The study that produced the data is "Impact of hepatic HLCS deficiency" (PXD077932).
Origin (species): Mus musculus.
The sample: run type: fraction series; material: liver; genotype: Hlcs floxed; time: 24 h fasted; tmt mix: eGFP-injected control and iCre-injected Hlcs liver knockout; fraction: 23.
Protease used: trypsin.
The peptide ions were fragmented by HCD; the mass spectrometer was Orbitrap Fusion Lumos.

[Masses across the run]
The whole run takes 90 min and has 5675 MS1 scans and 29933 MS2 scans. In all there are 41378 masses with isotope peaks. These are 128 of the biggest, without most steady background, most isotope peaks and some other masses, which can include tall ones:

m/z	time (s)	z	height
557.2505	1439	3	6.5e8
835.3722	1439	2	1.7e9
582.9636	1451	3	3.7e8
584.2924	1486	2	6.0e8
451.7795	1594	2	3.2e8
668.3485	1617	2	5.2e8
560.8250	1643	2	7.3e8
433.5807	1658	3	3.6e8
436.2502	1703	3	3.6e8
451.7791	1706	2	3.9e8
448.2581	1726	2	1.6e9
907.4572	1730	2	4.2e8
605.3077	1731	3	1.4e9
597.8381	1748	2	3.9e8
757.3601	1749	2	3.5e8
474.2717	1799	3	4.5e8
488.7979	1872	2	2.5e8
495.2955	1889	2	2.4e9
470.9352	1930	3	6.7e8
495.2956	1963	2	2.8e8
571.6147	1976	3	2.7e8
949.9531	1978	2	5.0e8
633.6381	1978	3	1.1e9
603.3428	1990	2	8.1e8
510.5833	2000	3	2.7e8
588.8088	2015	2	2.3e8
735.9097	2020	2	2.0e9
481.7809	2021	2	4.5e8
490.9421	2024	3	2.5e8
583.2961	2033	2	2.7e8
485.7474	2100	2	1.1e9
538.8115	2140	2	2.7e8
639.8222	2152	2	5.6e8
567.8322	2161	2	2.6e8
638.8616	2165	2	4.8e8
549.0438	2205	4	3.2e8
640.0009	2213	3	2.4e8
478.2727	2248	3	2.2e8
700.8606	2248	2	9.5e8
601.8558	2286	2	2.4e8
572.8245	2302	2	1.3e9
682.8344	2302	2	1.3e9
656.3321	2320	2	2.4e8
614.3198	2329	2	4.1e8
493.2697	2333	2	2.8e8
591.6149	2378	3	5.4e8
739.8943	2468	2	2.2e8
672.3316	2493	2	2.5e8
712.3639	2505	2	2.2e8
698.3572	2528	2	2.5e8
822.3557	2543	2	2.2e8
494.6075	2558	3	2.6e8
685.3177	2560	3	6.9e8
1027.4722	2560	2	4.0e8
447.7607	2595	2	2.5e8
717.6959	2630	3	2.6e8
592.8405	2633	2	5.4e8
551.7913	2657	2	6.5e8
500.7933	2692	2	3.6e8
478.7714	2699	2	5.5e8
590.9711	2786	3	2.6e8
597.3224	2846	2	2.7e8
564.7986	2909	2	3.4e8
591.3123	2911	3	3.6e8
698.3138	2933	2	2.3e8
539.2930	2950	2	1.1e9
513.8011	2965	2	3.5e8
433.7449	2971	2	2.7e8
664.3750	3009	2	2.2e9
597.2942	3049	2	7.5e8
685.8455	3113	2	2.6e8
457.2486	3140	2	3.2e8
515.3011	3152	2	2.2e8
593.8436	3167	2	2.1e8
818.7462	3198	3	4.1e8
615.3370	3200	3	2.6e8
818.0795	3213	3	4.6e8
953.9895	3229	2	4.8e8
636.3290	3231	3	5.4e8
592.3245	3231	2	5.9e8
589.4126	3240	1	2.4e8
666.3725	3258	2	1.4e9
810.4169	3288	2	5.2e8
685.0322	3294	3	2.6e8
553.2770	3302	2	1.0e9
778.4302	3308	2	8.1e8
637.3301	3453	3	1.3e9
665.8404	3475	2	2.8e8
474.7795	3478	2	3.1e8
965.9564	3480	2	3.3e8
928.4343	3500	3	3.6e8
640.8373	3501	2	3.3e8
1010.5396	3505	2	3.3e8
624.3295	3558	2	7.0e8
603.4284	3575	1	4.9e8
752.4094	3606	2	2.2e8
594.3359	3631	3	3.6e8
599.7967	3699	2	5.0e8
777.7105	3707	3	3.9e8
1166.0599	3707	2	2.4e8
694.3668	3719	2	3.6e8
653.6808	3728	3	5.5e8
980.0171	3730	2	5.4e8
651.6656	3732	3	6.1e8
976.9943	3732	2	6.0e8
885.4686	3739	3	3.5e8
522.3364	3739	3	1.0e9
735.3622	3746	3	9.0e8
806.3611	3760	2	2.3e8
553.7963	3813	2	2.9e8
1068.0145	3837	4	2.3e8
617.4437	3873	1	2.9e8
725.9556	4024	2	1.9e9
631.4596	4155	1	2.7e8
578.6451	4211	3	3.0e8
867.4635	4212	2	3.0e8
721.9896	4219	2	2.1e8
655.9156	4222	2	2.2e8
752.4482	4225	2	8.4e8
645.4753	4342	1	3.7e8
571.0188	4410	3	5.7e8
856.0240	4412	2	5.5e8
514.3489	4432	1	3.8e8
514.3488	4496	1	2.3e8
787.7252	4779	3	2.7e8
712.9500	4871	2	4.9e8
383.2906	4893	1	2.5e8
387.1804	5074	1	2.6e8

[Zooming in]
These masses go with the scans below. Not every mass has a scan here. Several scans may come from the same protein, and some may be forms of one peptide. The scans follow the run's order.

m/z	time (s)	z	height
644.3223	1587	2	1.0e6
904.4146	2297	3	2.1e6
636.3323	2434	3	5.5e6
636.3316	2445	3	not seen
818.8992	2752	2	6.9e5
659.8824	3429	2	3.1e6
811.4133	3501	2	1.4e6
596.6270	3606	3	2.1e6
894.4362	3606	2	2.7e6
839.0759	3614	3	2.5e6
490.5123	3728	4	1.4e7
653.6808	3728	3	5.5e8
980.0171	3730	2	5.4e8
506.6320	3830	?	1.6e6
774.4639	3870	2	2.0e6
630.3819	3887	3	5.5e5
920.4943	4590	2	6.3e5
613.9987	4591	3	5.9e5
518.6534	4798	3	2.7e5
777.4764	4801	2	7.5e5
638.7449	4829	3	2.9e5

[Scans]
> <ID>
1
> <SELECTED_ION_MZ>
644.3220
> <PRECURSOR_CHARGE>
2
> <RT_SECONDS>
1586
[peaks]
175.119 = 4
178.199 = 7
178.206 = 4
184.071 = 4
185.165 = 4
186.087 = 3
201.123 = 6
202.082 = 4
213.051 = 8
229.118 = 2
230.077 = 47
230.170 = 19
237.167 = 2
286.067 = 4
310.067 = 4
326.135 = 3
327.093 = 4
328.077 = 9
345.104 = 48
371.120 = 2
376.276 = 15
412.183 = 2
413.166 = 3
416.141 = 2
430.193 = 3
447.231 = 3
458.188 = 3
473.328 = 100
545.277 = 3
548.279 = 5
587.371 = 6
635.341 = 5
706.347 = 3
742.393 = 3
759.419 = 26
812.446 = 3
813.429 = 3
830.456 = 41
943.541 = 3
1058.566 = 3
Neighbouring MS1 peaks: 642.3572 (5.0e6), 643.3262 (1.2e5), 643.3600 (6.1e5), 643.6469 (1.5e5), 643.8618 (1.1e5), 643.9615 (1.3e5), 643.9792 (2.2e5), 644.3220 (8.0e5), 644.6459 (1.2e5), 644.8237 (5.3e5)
Identified fragments: {"376.276": "y1 +K(tmt)", "473.328": "y2 +P", "587.371": "y3 +N", "759.419": "y5 +DG", "830.456": "y6 +A", "943.541": "y7 +I", "1058.566": "y8 +D", "230.077": "b2 +ND", "345.104": "b3 +D", "458.188": "b4 +I", "742.393": "y5-NH3", "812.446": "y6-H2O", "813.429": "y6-NH3", "213.051": "b2-NH3", "327.093": "b3-H2O", "328.077": "b3-NH3", "202.082": "a2", "430.193": "a4", "201.123": "internal-DI-CO", "229.118": "internal-DI", "230.170": "cleaved tag"}
Best hit: NDDIADGNPK(tmt), confident, 99%

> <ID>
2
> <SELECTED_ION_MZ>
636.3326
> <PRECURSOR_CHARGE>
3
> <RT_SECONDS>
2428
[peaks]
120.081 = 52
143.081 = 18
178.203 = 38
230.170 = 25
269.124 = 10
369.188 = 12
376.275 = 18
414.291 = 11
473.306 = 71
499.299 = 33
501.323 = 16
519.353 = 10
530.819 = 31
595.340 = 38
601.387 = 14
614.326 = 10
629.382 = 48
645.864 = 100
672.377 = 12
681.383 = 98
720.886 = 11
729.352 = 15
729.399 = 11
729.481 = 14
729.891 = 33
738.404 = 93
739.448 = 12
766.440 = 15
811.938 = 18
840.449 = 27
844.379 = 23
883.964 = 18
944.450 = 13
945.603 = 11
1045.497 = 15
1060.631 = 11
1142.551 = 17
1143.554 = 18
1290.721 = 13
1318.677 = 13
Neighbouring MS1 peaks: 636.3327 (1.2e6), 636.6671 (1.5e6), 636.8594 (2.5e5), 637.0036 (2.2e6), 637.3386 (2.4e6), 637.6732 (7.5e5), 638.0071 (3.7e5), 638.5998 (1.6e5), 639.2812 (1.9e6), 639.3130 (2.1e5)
Identified fragments: {"499.299": "y4", "614.326": "y5 +D", "729.352": "y6 +D", "844.379": "y7 +N(deam)", "414.291": "b2 +(tmt)-AL", "501.323": "b3 +S", "629.382": "b4 +Q", "766.440": "b5 +H", "369.188": "y3-NH3", "601.387": "a4", "230.170": "cleaved tag"}
Best hit: (tmt)-ALSQHPTVN(deam)DDLPNR, confident, 99%

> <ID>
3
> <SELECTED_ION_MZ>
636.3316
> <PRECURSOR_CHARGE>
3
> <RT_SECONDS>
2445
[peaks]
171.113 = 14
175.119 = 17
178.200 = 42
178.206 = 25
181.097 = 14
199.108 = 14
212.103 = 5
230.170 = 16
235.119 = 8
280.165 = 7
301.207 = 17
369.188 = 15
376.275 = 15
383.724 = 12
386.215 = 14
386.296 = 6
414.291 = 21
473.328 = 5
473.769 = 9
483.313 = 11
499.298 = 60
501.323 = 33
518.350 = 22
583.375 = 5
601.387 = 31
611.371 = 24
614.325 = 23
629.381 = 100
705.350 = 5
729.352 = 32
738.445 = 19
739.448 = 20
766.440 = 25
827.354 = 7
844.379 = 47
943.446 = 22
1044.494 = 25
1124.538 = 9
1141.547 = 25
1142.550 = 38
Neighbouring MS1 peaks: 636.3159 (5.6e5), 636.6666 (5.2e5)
Same precursor as scan 2 and at about the same time. The peaks in common include scan 2's b2, b3, b4, b5, y4, y5, y6 and y7.
Identified fragments: {"175.119": "y1 +R", "386.215": "y3 +PN", "499.298": "y4 +L", "614.325": "y5 +D", "729.352": "y6 +D", "844.379": "y7 +N(deam)", "943.446": "y8 +V", "1044.494": "y9 +T", "1141.547": "y10 +P", "301.207": "b1 +(tmt)-A", "414.291": "b2 +L", "501.323": "b3 +S", "629.381": "b4 +Q", "766.440": "b5 +H", "383.724": "b5 2+", "369.188": "y3-NH3", "827.354": "y7-NH3", "483.313": "b3-H2O", "611.371": "b4-H2O", "473.769": "b7-H2O 2+", "386.296": "a2", "473.328": "a3", "601.387": "a4", "738.445": "a5", "171.113": "internal-PT-CO", "181.097": "internal-PT-H2O", "199.108": "internal-PT", "212.103": "internal-PN", "235.119": "internal-HP", "230.170": "cleaved tag"}
Best hit: (tmt)-ALSQHPTVN(deam)DDLPNR, confident, 99%

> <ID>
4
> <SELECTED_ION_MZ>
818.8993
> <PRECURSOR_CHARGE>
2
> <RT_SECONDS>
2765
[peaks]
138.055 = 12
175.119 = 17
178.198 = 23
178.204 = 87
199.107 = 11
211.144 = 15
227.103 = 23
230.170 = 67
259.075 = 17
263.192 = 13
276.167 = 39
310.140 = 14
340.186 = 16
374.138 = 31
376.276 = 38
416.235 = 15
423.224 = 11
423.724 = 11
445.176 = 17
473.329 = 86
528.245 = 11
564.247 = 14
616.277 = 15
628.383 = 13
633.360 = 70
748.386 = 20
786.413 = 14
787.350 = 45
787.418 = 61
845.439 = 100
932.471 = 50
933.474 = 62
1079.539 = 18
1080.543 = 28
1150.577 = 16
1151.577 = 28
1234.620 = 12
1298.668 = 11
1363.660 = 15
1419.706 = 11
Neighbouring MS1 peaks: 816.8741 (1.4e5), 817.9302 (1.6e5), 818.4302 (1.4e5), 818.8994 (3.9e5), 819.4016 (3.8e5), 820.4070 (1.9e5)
Identified fragments: {"376.276": "y1 +K(tmt)", "473.329": "y2 +P", "633.360": "y3 +C(cam)", "748.386": "y4 +D", "845.439": "y5 +P", "932.471": "y6 +S", "1079.539": "y7 +F", "1150.577": "y8 +A", "211.144": "b2 +LP", "340.186": "b3 +E", "423.224": "b4-CH4SO", "374.138": "internal-PEM(ox)", "445.176": "internal-PEM(ox)A", "230.170": "cleaved tag"}
Best hit: LPEM(ox)AFSPDC(cam)PK(tmt), confident, 99%

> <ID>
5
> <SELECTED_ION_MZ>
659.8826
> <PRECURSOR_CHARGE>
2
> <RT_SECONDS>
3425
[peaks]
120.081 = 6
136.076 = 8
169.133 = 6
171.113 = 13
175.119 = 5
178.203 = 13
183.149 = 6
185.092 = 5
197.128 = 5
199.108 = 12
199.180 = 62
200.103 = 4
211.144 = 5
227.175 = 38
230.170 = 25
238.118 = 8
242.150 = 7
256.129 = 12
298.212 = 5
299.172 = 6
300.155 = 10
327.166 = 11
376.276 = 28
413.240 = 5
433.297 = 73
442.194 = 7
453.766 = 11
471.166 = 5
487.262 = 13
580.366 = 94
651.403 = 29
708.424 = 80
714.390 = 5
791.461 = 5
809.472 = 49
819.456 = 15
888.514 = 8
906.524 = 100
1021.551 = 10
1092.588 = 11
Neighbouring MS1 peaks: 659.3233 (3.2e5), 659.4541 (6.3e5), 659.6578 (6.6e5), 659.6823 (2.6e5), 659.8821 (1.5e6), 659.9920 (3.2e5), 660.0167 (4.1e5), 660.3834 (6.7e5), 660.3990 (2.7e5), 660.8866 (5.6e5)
Identified fragments: {"376.276": "y1 +K(tmt)", "433.297": "y2 +G", "580.366": "y3 +F", "651.403": "y4 +A", "708.424": "y5 +G", "809.472": "y6 +T", "906.524": "y7 +P", "453.766": "y7 2+", "1021.551": "y8 +D", "1092.588": "y9 +A", "227.175": "b2 +LL", "298.212": "b3 +A", "413.240": "b4 +D", "791.461": "y6-H2O", "888.514": "y7-H2O", "199.180": "a2", "171.113": "internal-PT-CO", "199.108": "internal-PT", "238.118": "internal-PTG-H2O", "256.129": "internal-PTG", "300.155": "internal-LAD", "327.166": "internal-PTGA", "120.081": "imm F", "230.170": "cleaved tag"}
Best hit: LLADPTGAFGK(tmt), confident, 99%

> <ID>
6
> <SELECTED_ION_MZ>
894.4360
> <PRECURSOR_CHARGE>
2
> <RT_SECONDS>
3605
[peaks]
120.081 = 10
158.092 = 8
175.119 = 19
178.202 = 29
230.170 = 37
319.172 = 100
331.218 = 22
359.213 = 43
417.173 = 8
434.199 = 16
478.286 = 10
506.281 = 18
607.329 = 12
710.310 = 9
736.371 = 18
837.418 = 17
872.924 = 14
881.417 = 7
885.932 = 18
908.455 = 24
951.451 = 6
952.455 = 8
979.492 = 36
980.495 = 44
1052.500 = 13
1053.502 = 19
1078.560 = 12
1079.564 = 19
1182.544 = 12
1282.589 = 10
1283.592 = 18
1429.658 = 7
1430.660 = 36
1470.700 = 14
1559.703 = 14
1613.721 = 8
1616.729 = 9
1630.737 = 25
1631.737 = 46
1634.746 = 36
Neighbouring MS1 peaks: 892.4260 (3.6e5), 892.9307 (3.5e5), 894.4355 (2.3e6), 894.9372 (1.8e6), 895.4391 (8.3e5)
Identified fragments: {"175.119": "y1 +R", "319.172": "y3 +GS", "434.199": "y4 +D", "710.310": "y6 +FE", "951.451": "y9 +AAV", "1052.500": "y10 +T", "1282.589": "y12 +TE", "1429.658": "y13 +F", "359.213": "b1 +(tmt)-E", "506.281": "b2 +F", "607.329": "b3 +T", "736.371": "b4 +E", "837.418": "b5 +T", "908.455": "b6 +A", "979.492": "b7 +A", "1078.560": "b8 +V", "158.092": "y1-NH3", "417.173": "y4-NH3", "331.218": "a1", "478.286": "a2", "120.081": "imm F", "230.170": "cleaved tag", "980.495": "b7 M+1"}
Best hit: (tmt)-EFTETAAVFEDGSR, confident, 99%

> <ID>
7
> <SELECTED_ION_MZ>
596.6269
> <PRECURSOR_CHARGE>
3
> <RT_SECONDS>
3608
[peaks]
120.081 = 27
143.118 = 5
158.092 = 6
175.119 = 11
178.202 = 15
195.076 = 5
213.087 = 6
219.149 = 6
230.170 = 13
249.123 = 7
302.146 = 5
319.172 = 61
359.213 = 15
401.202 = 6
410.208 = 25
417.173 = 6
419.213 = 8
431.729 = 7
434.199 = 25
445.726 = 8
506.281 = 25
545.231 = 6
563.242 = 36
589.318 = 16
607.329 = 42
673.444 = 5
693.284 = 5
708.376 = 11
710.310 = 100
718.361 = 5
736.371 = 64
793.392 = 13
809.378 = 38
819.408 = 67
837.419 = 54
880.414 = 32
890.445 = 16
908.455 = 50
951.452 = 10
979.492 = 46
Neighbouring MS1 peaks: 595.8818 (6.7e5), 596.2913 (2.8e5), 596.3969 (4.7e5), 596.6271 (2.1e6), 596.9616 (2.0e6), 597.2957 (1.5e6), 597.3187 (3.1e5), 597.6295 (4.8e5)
The same neutral mass as scan 6, in a different charge state and at about the same time. Recurring here: scan 6's b5, b6, b7, y1, y3, y4, y6 and y9.
Identified fragments: {"175.119": "y1 +R", "319.172": "y3 +GS", "434.199": "y4 +D", "563.242": "y5 +E", "710.310": "y6 +F", "809.378": "y7 +V", "880.414": "y8 +A", "951.452": "y9 +A", "359.213": "b1 +(tmt)-E", "506.281": "b2 +F", "607.329": "b3 +T", "736.371": "b4 +E", "837.419": "b5 +T", "908.455": "b6 +A", "979.492": "b7 +A", "158.092": "y1-NH3", "302.146": "y3-NH3", "417.173": "y4-NH3", "545.231": "y5-H2O", "693.284": "y6-NH3", "589.318": "b3-H2O", "718.361": "b4-H2O", "819.408": "b5-H2O", "890.445": "b6-H2O", "708.376": "a4", "249.123": "internal-FT", "120.081": "imm F", "230.170": "cleaved tag"}
Best hit: (tmt)-EFTETAAVFEDGSR, confident, 99%

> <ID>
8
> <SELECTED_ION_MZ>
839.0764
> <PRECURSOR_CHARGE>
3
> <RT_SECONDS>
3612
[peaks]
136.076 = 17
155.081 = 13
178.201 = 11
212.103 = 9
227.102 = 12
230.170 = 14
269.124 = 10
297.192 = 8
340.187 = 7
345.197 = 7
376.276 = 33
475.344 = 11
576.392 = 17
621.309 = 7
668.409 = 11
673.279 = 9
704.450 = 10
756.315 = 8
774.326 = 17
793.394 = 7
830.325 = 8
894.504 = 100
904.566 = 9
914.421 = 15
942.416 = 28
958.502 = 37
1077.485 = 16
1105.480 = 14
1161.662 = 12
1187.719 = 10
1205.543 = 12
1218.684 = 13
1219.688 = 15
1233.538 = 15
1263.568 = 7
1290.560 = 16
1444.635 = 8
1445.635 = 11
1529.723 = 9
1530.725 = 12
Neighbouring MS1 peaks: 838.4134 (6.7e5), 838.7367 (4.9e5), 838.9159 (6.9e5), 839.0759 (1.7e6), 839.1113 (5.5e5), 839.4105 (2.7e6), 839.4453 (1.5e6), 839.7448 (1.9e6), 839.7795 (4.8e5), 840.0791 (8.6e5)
Identified fragments: {"958.502": "y8", "673.279": "b5", "774.326": "b6 +T", "942.416": "b8 +PA", "1105.480": "b9 +Y", "1233.538": "b10 +Q", "1290.560": "b11 +G", "1444.635": "b13 +PG", "668.409": "y6-CH4SO", "894.504": "y8-CH4SO", "1161.662": "y11-CH4SO", "1218.684": "y12-CH4SO", "269.124": "b2-NH3", "756.315": "b6-H2O", "914.421": "a8", "1077.485": "a9", "1205.543": "a10", "212.103": "internal-GPG", "340.187": "internal-IPE", "136.076": "imm Y", "1219.688": "y12-CH4SO M+1", "1445.635": "b13 M+1"}
Best hit: EREEETPAYQGPGIPELLSPM(ox)R, fairly confident, 85%

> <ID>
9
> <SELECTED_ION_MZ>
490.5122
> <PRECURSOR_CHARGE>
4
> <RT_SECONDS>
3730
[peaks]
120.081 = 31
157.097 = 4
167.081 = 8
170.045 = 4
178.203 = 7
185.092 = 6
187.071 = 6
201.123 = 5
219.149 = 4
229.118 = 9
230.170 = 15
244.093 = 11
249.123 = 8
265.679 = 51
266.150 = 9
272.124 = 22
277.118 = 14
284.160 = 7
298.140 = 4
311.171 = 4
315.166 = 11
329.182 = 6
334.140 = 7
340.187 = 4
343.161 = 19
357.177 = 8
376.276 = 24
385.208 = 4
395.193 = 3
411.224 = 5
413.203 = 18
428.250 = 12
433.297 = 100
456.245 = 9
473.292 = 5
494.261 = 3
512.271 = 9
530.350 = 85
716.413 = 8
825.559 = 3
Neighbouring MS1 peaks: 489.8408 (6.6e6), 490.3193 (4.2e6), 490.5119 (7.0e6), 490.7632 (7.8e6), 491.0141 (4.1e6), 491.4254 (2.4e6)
Identified fragments: {"376.276": "y1 +K(tmt)", "433.297": "y2 +G", "530.350": "y3 +P", "265.679": "y3 2+", "716.413": "y5 +GE", "157.097": "b2 +VG", "272.124": "b3 +D", "343.161": "b4 +A", "456.245": "b5 +I", "315.166": "a4", "428.250": "a5", "167.081": "internal-PS-H2O", "185.092": "internal-PS", "187.071": "internal-DA", "201.123": "internal-VE-CO", "229.118": "internal-VE", "244.093": "internal-GDA", "249.123": "internal-FE-CO", "266.150": "internal-PSV-H2O", "277.118": "internal-FE", "284.160": "internal-PSV", "334.140": "internal-FEG", "357.177": "internal-GDAI", "413.203": "internal-PSVE", "512.271": "internal-PSVEV", "120.081": "imm F", "230.170": "cleaved tag"}
Best hit: VGDAIPSVEVFEGEPGK(tmt), confident, 99%

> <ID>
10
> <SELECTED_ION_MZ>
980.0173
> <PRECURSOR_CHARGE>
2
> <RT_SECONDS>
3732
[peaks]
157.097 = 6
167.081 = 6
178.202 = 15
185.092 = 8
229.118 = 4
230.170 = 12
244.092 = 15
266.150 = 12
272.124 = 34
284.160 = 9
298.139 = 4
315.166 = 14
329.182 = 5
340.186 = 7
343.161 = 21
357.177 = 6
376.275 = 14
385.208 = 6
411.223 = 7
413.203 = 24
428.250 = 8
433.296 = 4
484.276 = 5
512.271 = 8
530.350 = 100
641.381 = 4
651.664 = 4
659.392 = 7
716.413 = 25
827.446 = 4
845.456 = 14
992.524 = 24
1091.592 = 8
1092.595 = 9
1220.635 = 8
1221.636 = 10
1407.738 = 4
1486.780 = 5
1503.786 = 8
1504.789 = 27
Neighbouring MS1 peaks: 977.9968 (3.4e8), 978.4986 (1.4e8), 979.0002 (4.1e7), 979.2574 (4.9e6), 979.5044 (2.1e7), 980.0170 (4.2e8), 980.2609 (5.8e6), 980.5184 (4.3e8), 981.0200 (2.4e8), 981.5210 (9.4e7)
Same neutral mass as scan 9, at another charge and at about the same time. The peaks in common include that scan's b2, b3, b4, y1, y2, y3 and y5.
Identified fragments: {"376.275": "y1 +K(tmt)", "433.296": "y2 +G", "530.350": "y3 +P", "659.392": "y4 +E", "716.413": "y5 +G", "845.456": "y6 +E", "992.524": "y7 +F", "1091.592": "y8 +V", "1220.635": "y9 +E", "1503.786": "y12 +PSV", "157.097": "b2 +VG", "272.124": "b3 +D", "343.161": "b4 +A", "641.381": "y4-H2O", "827.446": "y6-H2O", "315.166": "a4", "167.081": "internal-PS-H2O", "185.092": "internal-PS", "229.118": "internal-VE", "244.092": "internal-GDA", "266.150": "internal-PSV-H2O", "284.160": "internal-PSV", "357.177": "internal-GDAI", "413.203": "internal-PSVE", "512.271": "internal-PSVEV", "230.170": "cleaved tag", "1092.595": "y8 M+1", "1221.636": "y9 M+1"}
Best hit: VGDAIPSVEVFEGEPGK(tmt), confident, 99%

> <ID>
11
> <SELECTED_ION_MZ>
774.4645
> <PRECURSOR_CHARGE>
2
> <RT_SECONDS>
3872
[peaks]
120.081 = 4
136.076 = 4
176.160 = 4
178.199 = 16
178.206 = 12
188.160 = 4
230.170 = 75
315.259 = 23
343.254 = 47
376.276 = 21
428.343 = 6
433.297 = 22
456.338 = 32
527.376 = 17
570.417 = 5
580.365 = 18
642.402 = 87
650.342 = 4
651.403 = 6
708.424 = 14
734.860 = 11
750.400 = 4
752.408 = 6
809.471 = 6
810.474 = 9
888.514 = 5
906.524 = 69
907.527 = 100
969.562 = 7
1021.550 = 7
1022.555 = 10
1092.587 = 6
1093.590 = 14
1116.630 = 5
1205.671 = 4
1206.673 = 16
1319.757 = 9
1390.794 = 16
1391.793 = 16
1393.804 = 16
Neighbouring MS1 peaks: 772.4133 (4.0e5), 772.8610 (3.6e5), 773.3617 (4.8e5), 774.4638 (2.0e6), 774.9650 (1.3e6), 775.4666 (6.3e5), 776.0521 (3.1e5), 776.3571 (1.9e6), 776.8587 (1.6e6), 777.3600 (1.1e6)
Compared with scan 5, this peptide measures about 229.16 Da heavier. Recurring here: that scan's y2, y3, y4, y5, y6, y7, y8 and y9. Shifted by that mass: that scan's b2 to 456.338, b3 to 527.376, b4 to 642.402.
Identified fragments: {"376.276": "y1 +K(tmt)", "433.297": "y2 +G", "580.365": "y3 +F", "651.403": "y4 +A", "708.424": "y5 +G", "809.471": "y6 +T", "906.524": "y7 +P", "1021.550": "y8 +D", "1092.587": "y9 +A", "1205.671": "y10 +L", "343.254": "b1 +(tmt)-L", "456.338": "b2 +L", "527.376": "b3 +A", "642.402": "b4 +D", "888.514": "y7-H2O", "315.259": "a1", "428.343": "a2", "120.081": "imm F", "230.170": "cleaved tag"}
Best hit: (tmt)-LLADPTGAFGK(tmt), confident, 99%

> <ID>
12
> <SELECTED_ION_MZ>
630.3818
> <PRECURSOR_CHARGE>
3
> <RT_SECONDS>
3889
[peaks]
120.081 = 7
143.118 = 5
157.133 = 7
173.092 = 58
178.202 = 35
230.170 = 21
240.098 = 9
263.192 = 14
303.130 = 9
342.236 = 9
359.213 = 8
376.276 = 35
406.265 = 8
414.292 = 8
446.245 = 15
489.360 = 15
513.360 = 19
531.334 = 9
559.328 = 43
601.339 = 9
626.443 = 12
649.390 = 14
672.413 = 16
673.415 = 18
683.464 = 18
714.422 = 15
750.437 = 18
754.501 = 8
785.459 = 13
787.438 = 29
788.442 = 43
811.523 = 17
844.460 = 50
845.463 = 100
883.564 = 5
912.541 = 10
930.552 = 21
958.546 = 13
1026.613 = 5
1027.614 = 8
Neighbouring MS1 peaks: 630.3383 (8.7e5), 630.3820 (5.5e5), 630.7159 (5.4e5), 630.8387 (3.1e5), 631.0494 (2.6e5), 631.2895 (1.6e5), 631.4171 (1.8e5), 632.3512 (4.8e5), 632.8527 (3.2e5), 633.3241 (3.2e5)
Identified fragments: {"376.276": "y1 +K(tmt)", "489.360": "y2 +I", "649.390": "y3 +C(cam)", "750.437": "y4 +T", "414.292": "b2 +(tmt)-IA", "513.360": "b3 +V", "626.443": "b4 +I", "683.464": "b5 +G", "754.501": "b6 +A", "811.523": "b7 +G", "1026.613": "b10 +ASG", "230.170": "cleaved tag"}
Best hit: (tmt)-IAVIGAGASGLTC(cam)IK(tmt), confident, 99%

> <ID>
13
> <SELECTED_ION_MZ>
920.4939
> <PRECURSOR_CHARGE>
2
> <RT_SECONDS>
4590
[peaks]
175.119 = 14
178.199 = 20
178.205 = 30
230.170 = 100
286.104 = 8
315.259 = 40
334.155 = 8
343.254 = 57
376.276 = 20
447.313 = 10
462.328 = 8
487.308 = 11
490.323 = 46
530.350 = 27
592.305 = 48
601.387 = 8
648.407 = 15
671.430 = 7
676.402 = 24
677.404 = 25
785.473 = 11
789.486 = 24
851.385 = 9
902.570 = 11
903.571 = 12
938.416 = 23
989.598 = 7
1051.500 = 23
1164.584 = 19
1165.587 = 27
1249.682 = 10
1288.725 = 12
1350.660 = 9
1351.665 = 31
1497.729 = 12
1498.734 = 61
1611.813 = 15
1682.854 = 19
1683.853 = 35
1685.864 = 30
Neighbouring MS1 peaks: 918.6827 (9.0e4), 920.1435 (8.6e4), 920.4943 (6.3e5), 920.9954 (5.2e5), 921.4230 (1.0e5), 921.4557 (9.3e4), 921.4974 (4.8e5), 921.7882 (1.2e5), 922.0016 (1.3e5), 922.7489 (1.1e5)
Identified fragments: {"175.119": "y1 +R", "592.305": "y5", "851.385": "y8 +GSD", "938.416": "y9 +S", "1051.500": "y10 +L", "1164.584": "y11 +L", "1350.660": "y12 +W", "1497.729": "y13 +F", "343.254": "b1 +(tmt)-I", "490.323": "b2 +F", "676.402": "b3 +W", "789.486": "b4 +L", "902.570": "b5 +L", "989.598": "b6 +S", "315.259": "a1", "462.328": "a2", "648.407": "a3", "334.155": "internal-FW", "230.170": "cleaved tag", "903.571": "b5 M+1"}
Best hit: (tmt)-IFWLLSGSDSQTTR, confident, 99%

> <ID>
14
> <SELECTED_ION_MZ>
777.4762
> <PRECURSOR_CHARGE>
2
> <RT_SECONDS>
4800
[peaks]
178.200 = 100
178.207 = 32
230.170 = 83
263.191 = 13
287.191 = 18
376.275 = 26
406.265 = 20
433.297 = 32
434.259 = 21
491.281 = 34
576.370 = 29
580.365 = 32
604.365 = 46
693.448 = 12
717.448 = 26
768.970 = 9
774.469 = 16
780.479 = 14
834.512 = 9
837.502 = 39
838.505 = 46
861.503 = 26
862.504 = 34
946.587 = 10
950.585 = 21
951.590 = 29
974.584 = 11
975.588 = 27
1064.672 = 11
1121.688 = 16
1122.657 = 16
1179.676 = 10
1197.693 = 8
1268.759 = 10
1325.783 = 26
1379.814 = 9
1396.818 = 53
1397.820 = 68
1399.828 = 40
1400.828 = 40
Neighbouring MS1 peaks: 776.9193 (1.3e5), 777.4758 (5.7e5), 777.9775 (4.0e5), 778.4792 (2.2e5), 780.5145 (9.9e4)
Identified fragments: {"376.275": "y1 +K(tmt)", "433.297": "y2 +G", "580.365": "y3 +F", "693.448": "y4 +I", "780.479": "y5 +S", "837.502": "y6 +G", "950.585": "y7 +L", "287.191": "b1 +(tmt)-G", "434.259": "b2 +F", "491.281": "b3 +G", "604.365": "b4 +L", "717.448": "b5 +L", "774.469": "b6 +G", "861.503": "b7 +S", "974.584": "b8 +I", "406.265": "a2", "576.370": "a4", "946.587": "a8", "230.170": "cleaved tag"}
Best hit: (tmt)-GFGLLGSIFGK(tmt), confident, 99%

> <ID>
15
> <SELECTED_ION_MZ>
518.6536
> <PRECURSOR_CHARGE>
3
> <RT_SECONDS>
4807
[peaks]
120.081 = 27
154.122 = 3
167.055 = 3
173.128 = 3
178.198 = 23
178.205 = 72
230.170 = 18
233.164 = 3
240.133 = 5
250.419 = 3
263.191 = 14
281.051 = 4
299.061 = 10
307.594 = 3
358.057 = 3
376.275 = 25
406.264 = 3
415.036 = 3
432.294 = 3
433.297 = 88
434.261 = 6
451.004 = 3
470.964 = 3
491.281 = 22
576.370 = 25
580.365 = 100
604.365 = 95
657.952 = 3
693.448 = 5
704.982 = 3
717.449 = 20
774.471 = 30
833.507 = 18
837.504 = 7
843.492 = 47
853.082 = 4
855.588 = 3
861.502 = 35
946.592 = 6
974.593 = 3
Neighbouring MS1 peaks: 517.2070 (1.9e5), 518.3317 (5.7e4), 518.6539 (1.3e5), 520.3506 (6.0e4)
The same neutral mass as scan 14, in a different charge state and at about the same time. Recurring here: scan 14's b6, b7, b8, y1, y2, y3, y4 and y6.
Identified fragments: {"376.275": "y1 +K(tmt)", "433.297": "y2 +G", "580.365": "y3 +F", "693.448": "y4 +I", "837.504": "y6 +GS", "434.261": "b2 +(tmt)-GF", "491.281": "b3 +G", "604.365": "b4 +L", "717.449": "b5 +L", "774.471": "b6 +G", "861.502": "b7 +S", "974.593": "b8 +I", "843.492": "b7-H2O", "406.264": "a2", "576.370": "a4", "833.507": "a7", "946.592": "a8", "120.081": "imm F", "230.170": "cleaved tag"}
Best hit: (tmt)-GFGLLGSIFGK(tmt), confident, 99%

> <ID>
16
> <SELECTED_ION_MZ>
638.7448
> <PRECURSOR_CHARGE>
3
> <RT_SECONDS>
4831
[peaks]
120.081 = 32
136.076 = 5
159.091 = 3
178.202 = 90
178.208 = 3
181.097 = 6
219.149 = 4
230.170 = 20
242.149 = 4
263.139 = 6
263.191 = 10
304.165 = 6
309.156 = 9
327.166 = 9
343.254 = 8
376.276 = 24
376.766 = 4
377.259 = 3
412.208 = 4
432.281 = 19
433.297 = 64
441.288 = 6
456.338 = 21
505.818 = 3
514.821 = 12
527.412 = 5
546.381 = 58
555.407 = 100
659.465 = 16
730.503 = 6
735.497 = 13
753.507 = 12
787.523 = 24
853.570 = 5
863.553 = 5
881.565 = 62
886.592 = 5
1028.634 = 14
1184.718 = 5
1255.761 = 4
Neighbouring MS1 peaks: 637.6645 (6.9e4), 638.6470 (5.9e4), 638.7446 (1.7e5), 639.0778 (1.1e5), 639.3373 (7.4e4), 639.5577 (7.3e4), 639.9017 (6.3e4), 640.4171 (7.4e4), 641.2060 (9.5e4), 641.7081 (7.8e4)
Identified fragments: {"376.276": "y1 +K(tmt)", "433.297": "y2 +G", "546.381": "y3 +I", "659.465": "y4 +I", "730.503": "y5 +A", "787.523": "y6 +G", "886.592": "y7 +V", "343.254": "b1 +(tmt)-I", "456.338": "b2 +L", "555.407": "b3 +V", "753.507": "b5 +PT", "881.565": "b6 +Q", "1028.634": "b7 +F", "1184.718": "b9 +VG", "1255.761": "b10 +A", "735.497": "b5-H2O", "863.553": "b6-H2O", "527.412": "a3", "853.570": "a6", "242.149": "internal-GAI", "304.165": "internal-FVG", "309.156": "internal-PTQ-H2O", "327.166": "internal-PTQ", "120.081": "imm F", "230.170": "cleaved tag"}
Best hit: (tmt)-ILVPTQFVGAIIGK(tmt), tentative, 50%; else (tmt)-LLVPTQFVGAIIGK(tmt), tentative, 50%
The sequence fits with Ile and with Leu.

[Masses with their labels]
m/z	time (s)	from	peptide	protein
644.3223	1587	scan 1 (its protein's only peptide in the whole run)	NDDIADGNPK(tmt)	Plec (rests on one peptide)
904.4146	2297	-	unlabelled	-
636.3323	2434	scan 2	(tmt)-ALSQHPTVN(deam)DDLPNR	Fmo5
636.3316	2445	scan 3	(tmt)-ALSQHPTVN(deam)DDLPNR	Fmo5
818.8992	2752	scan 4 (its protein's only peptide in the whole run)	LPEM(ox)AFSPDC(cam)PK(tmt)	Atg7 (rests on one peptide)
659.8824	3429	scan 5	LLADPTGAFGK(tmt)	Prdx5
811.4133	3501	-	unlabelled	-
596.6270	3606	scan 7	(tmt)-EFTETAAVFEDGSR	Fmo5
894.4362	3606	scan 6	(tmt)-EFTETAAVFEDGSR	Fmo5
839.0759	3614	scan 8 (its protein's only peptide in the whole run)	EREEETPAYQGPGIPELLSPM(ox)R	Os9 (rests on one peptide)
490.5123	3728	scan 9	VGDAIPSVEVFEGEPGK(tmt)	Prdx5
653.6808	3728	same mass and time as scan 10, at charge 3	VGDAIPSVEVFEGEPGK(tmt)	Prdx5
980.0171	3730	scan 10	VGDAIPSVEVFEGEPGK(tmt)	Prdx5
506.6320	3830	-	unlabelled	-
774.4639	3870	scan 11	(tmt)-LLADPTGAFGK(tmt)	Prdx5
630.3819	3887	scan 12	(tmt)-IAVIGAGASGLTC(cam)IK(tmt)	Fmo5
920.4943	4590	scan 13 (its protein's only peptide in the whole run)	(tmt)-IFWLLSGSDSQTTR	Thnsl2 (rests on one peptide)
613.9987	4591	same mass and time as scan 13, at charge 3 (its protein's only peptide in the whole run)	(tmt)-IFWLLSGSDSQTTR	Thnsl2 (rests on one peptide)
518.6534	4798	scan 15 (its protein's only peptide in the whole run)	(tmt)-GFGLLGSIFGK(tmt)	Vkorc1l1 (rests on one peptide)
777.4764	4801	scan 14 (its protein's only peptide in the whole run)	(tmt)-GFGLLGSIFGK(tmt)	Vkorc1l1 (rests on one peptide)
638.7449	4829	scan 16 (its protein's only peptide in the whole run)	(tmt)-ILVPTQFVGAIIGK(tmt) (I or L uncertain)	Igf2bp2 (or a close relative) (rests on one peptide)

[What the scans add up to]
- Scans 2, 3, 6, 7 and 12: 3 peptides of Flavin-containing monooxygenase 5 (Fmo5, P97872). These scans cover residues 6-20, 278-292 and 306-319 of its 533 residues.
- Scans 5, 9, 10 and 11: 2 peptides of Peroxiredoxin-5, mitochondrial (Prdx5, P99029). These scans cover residues 54-70 and 145-155 of its 210 residues.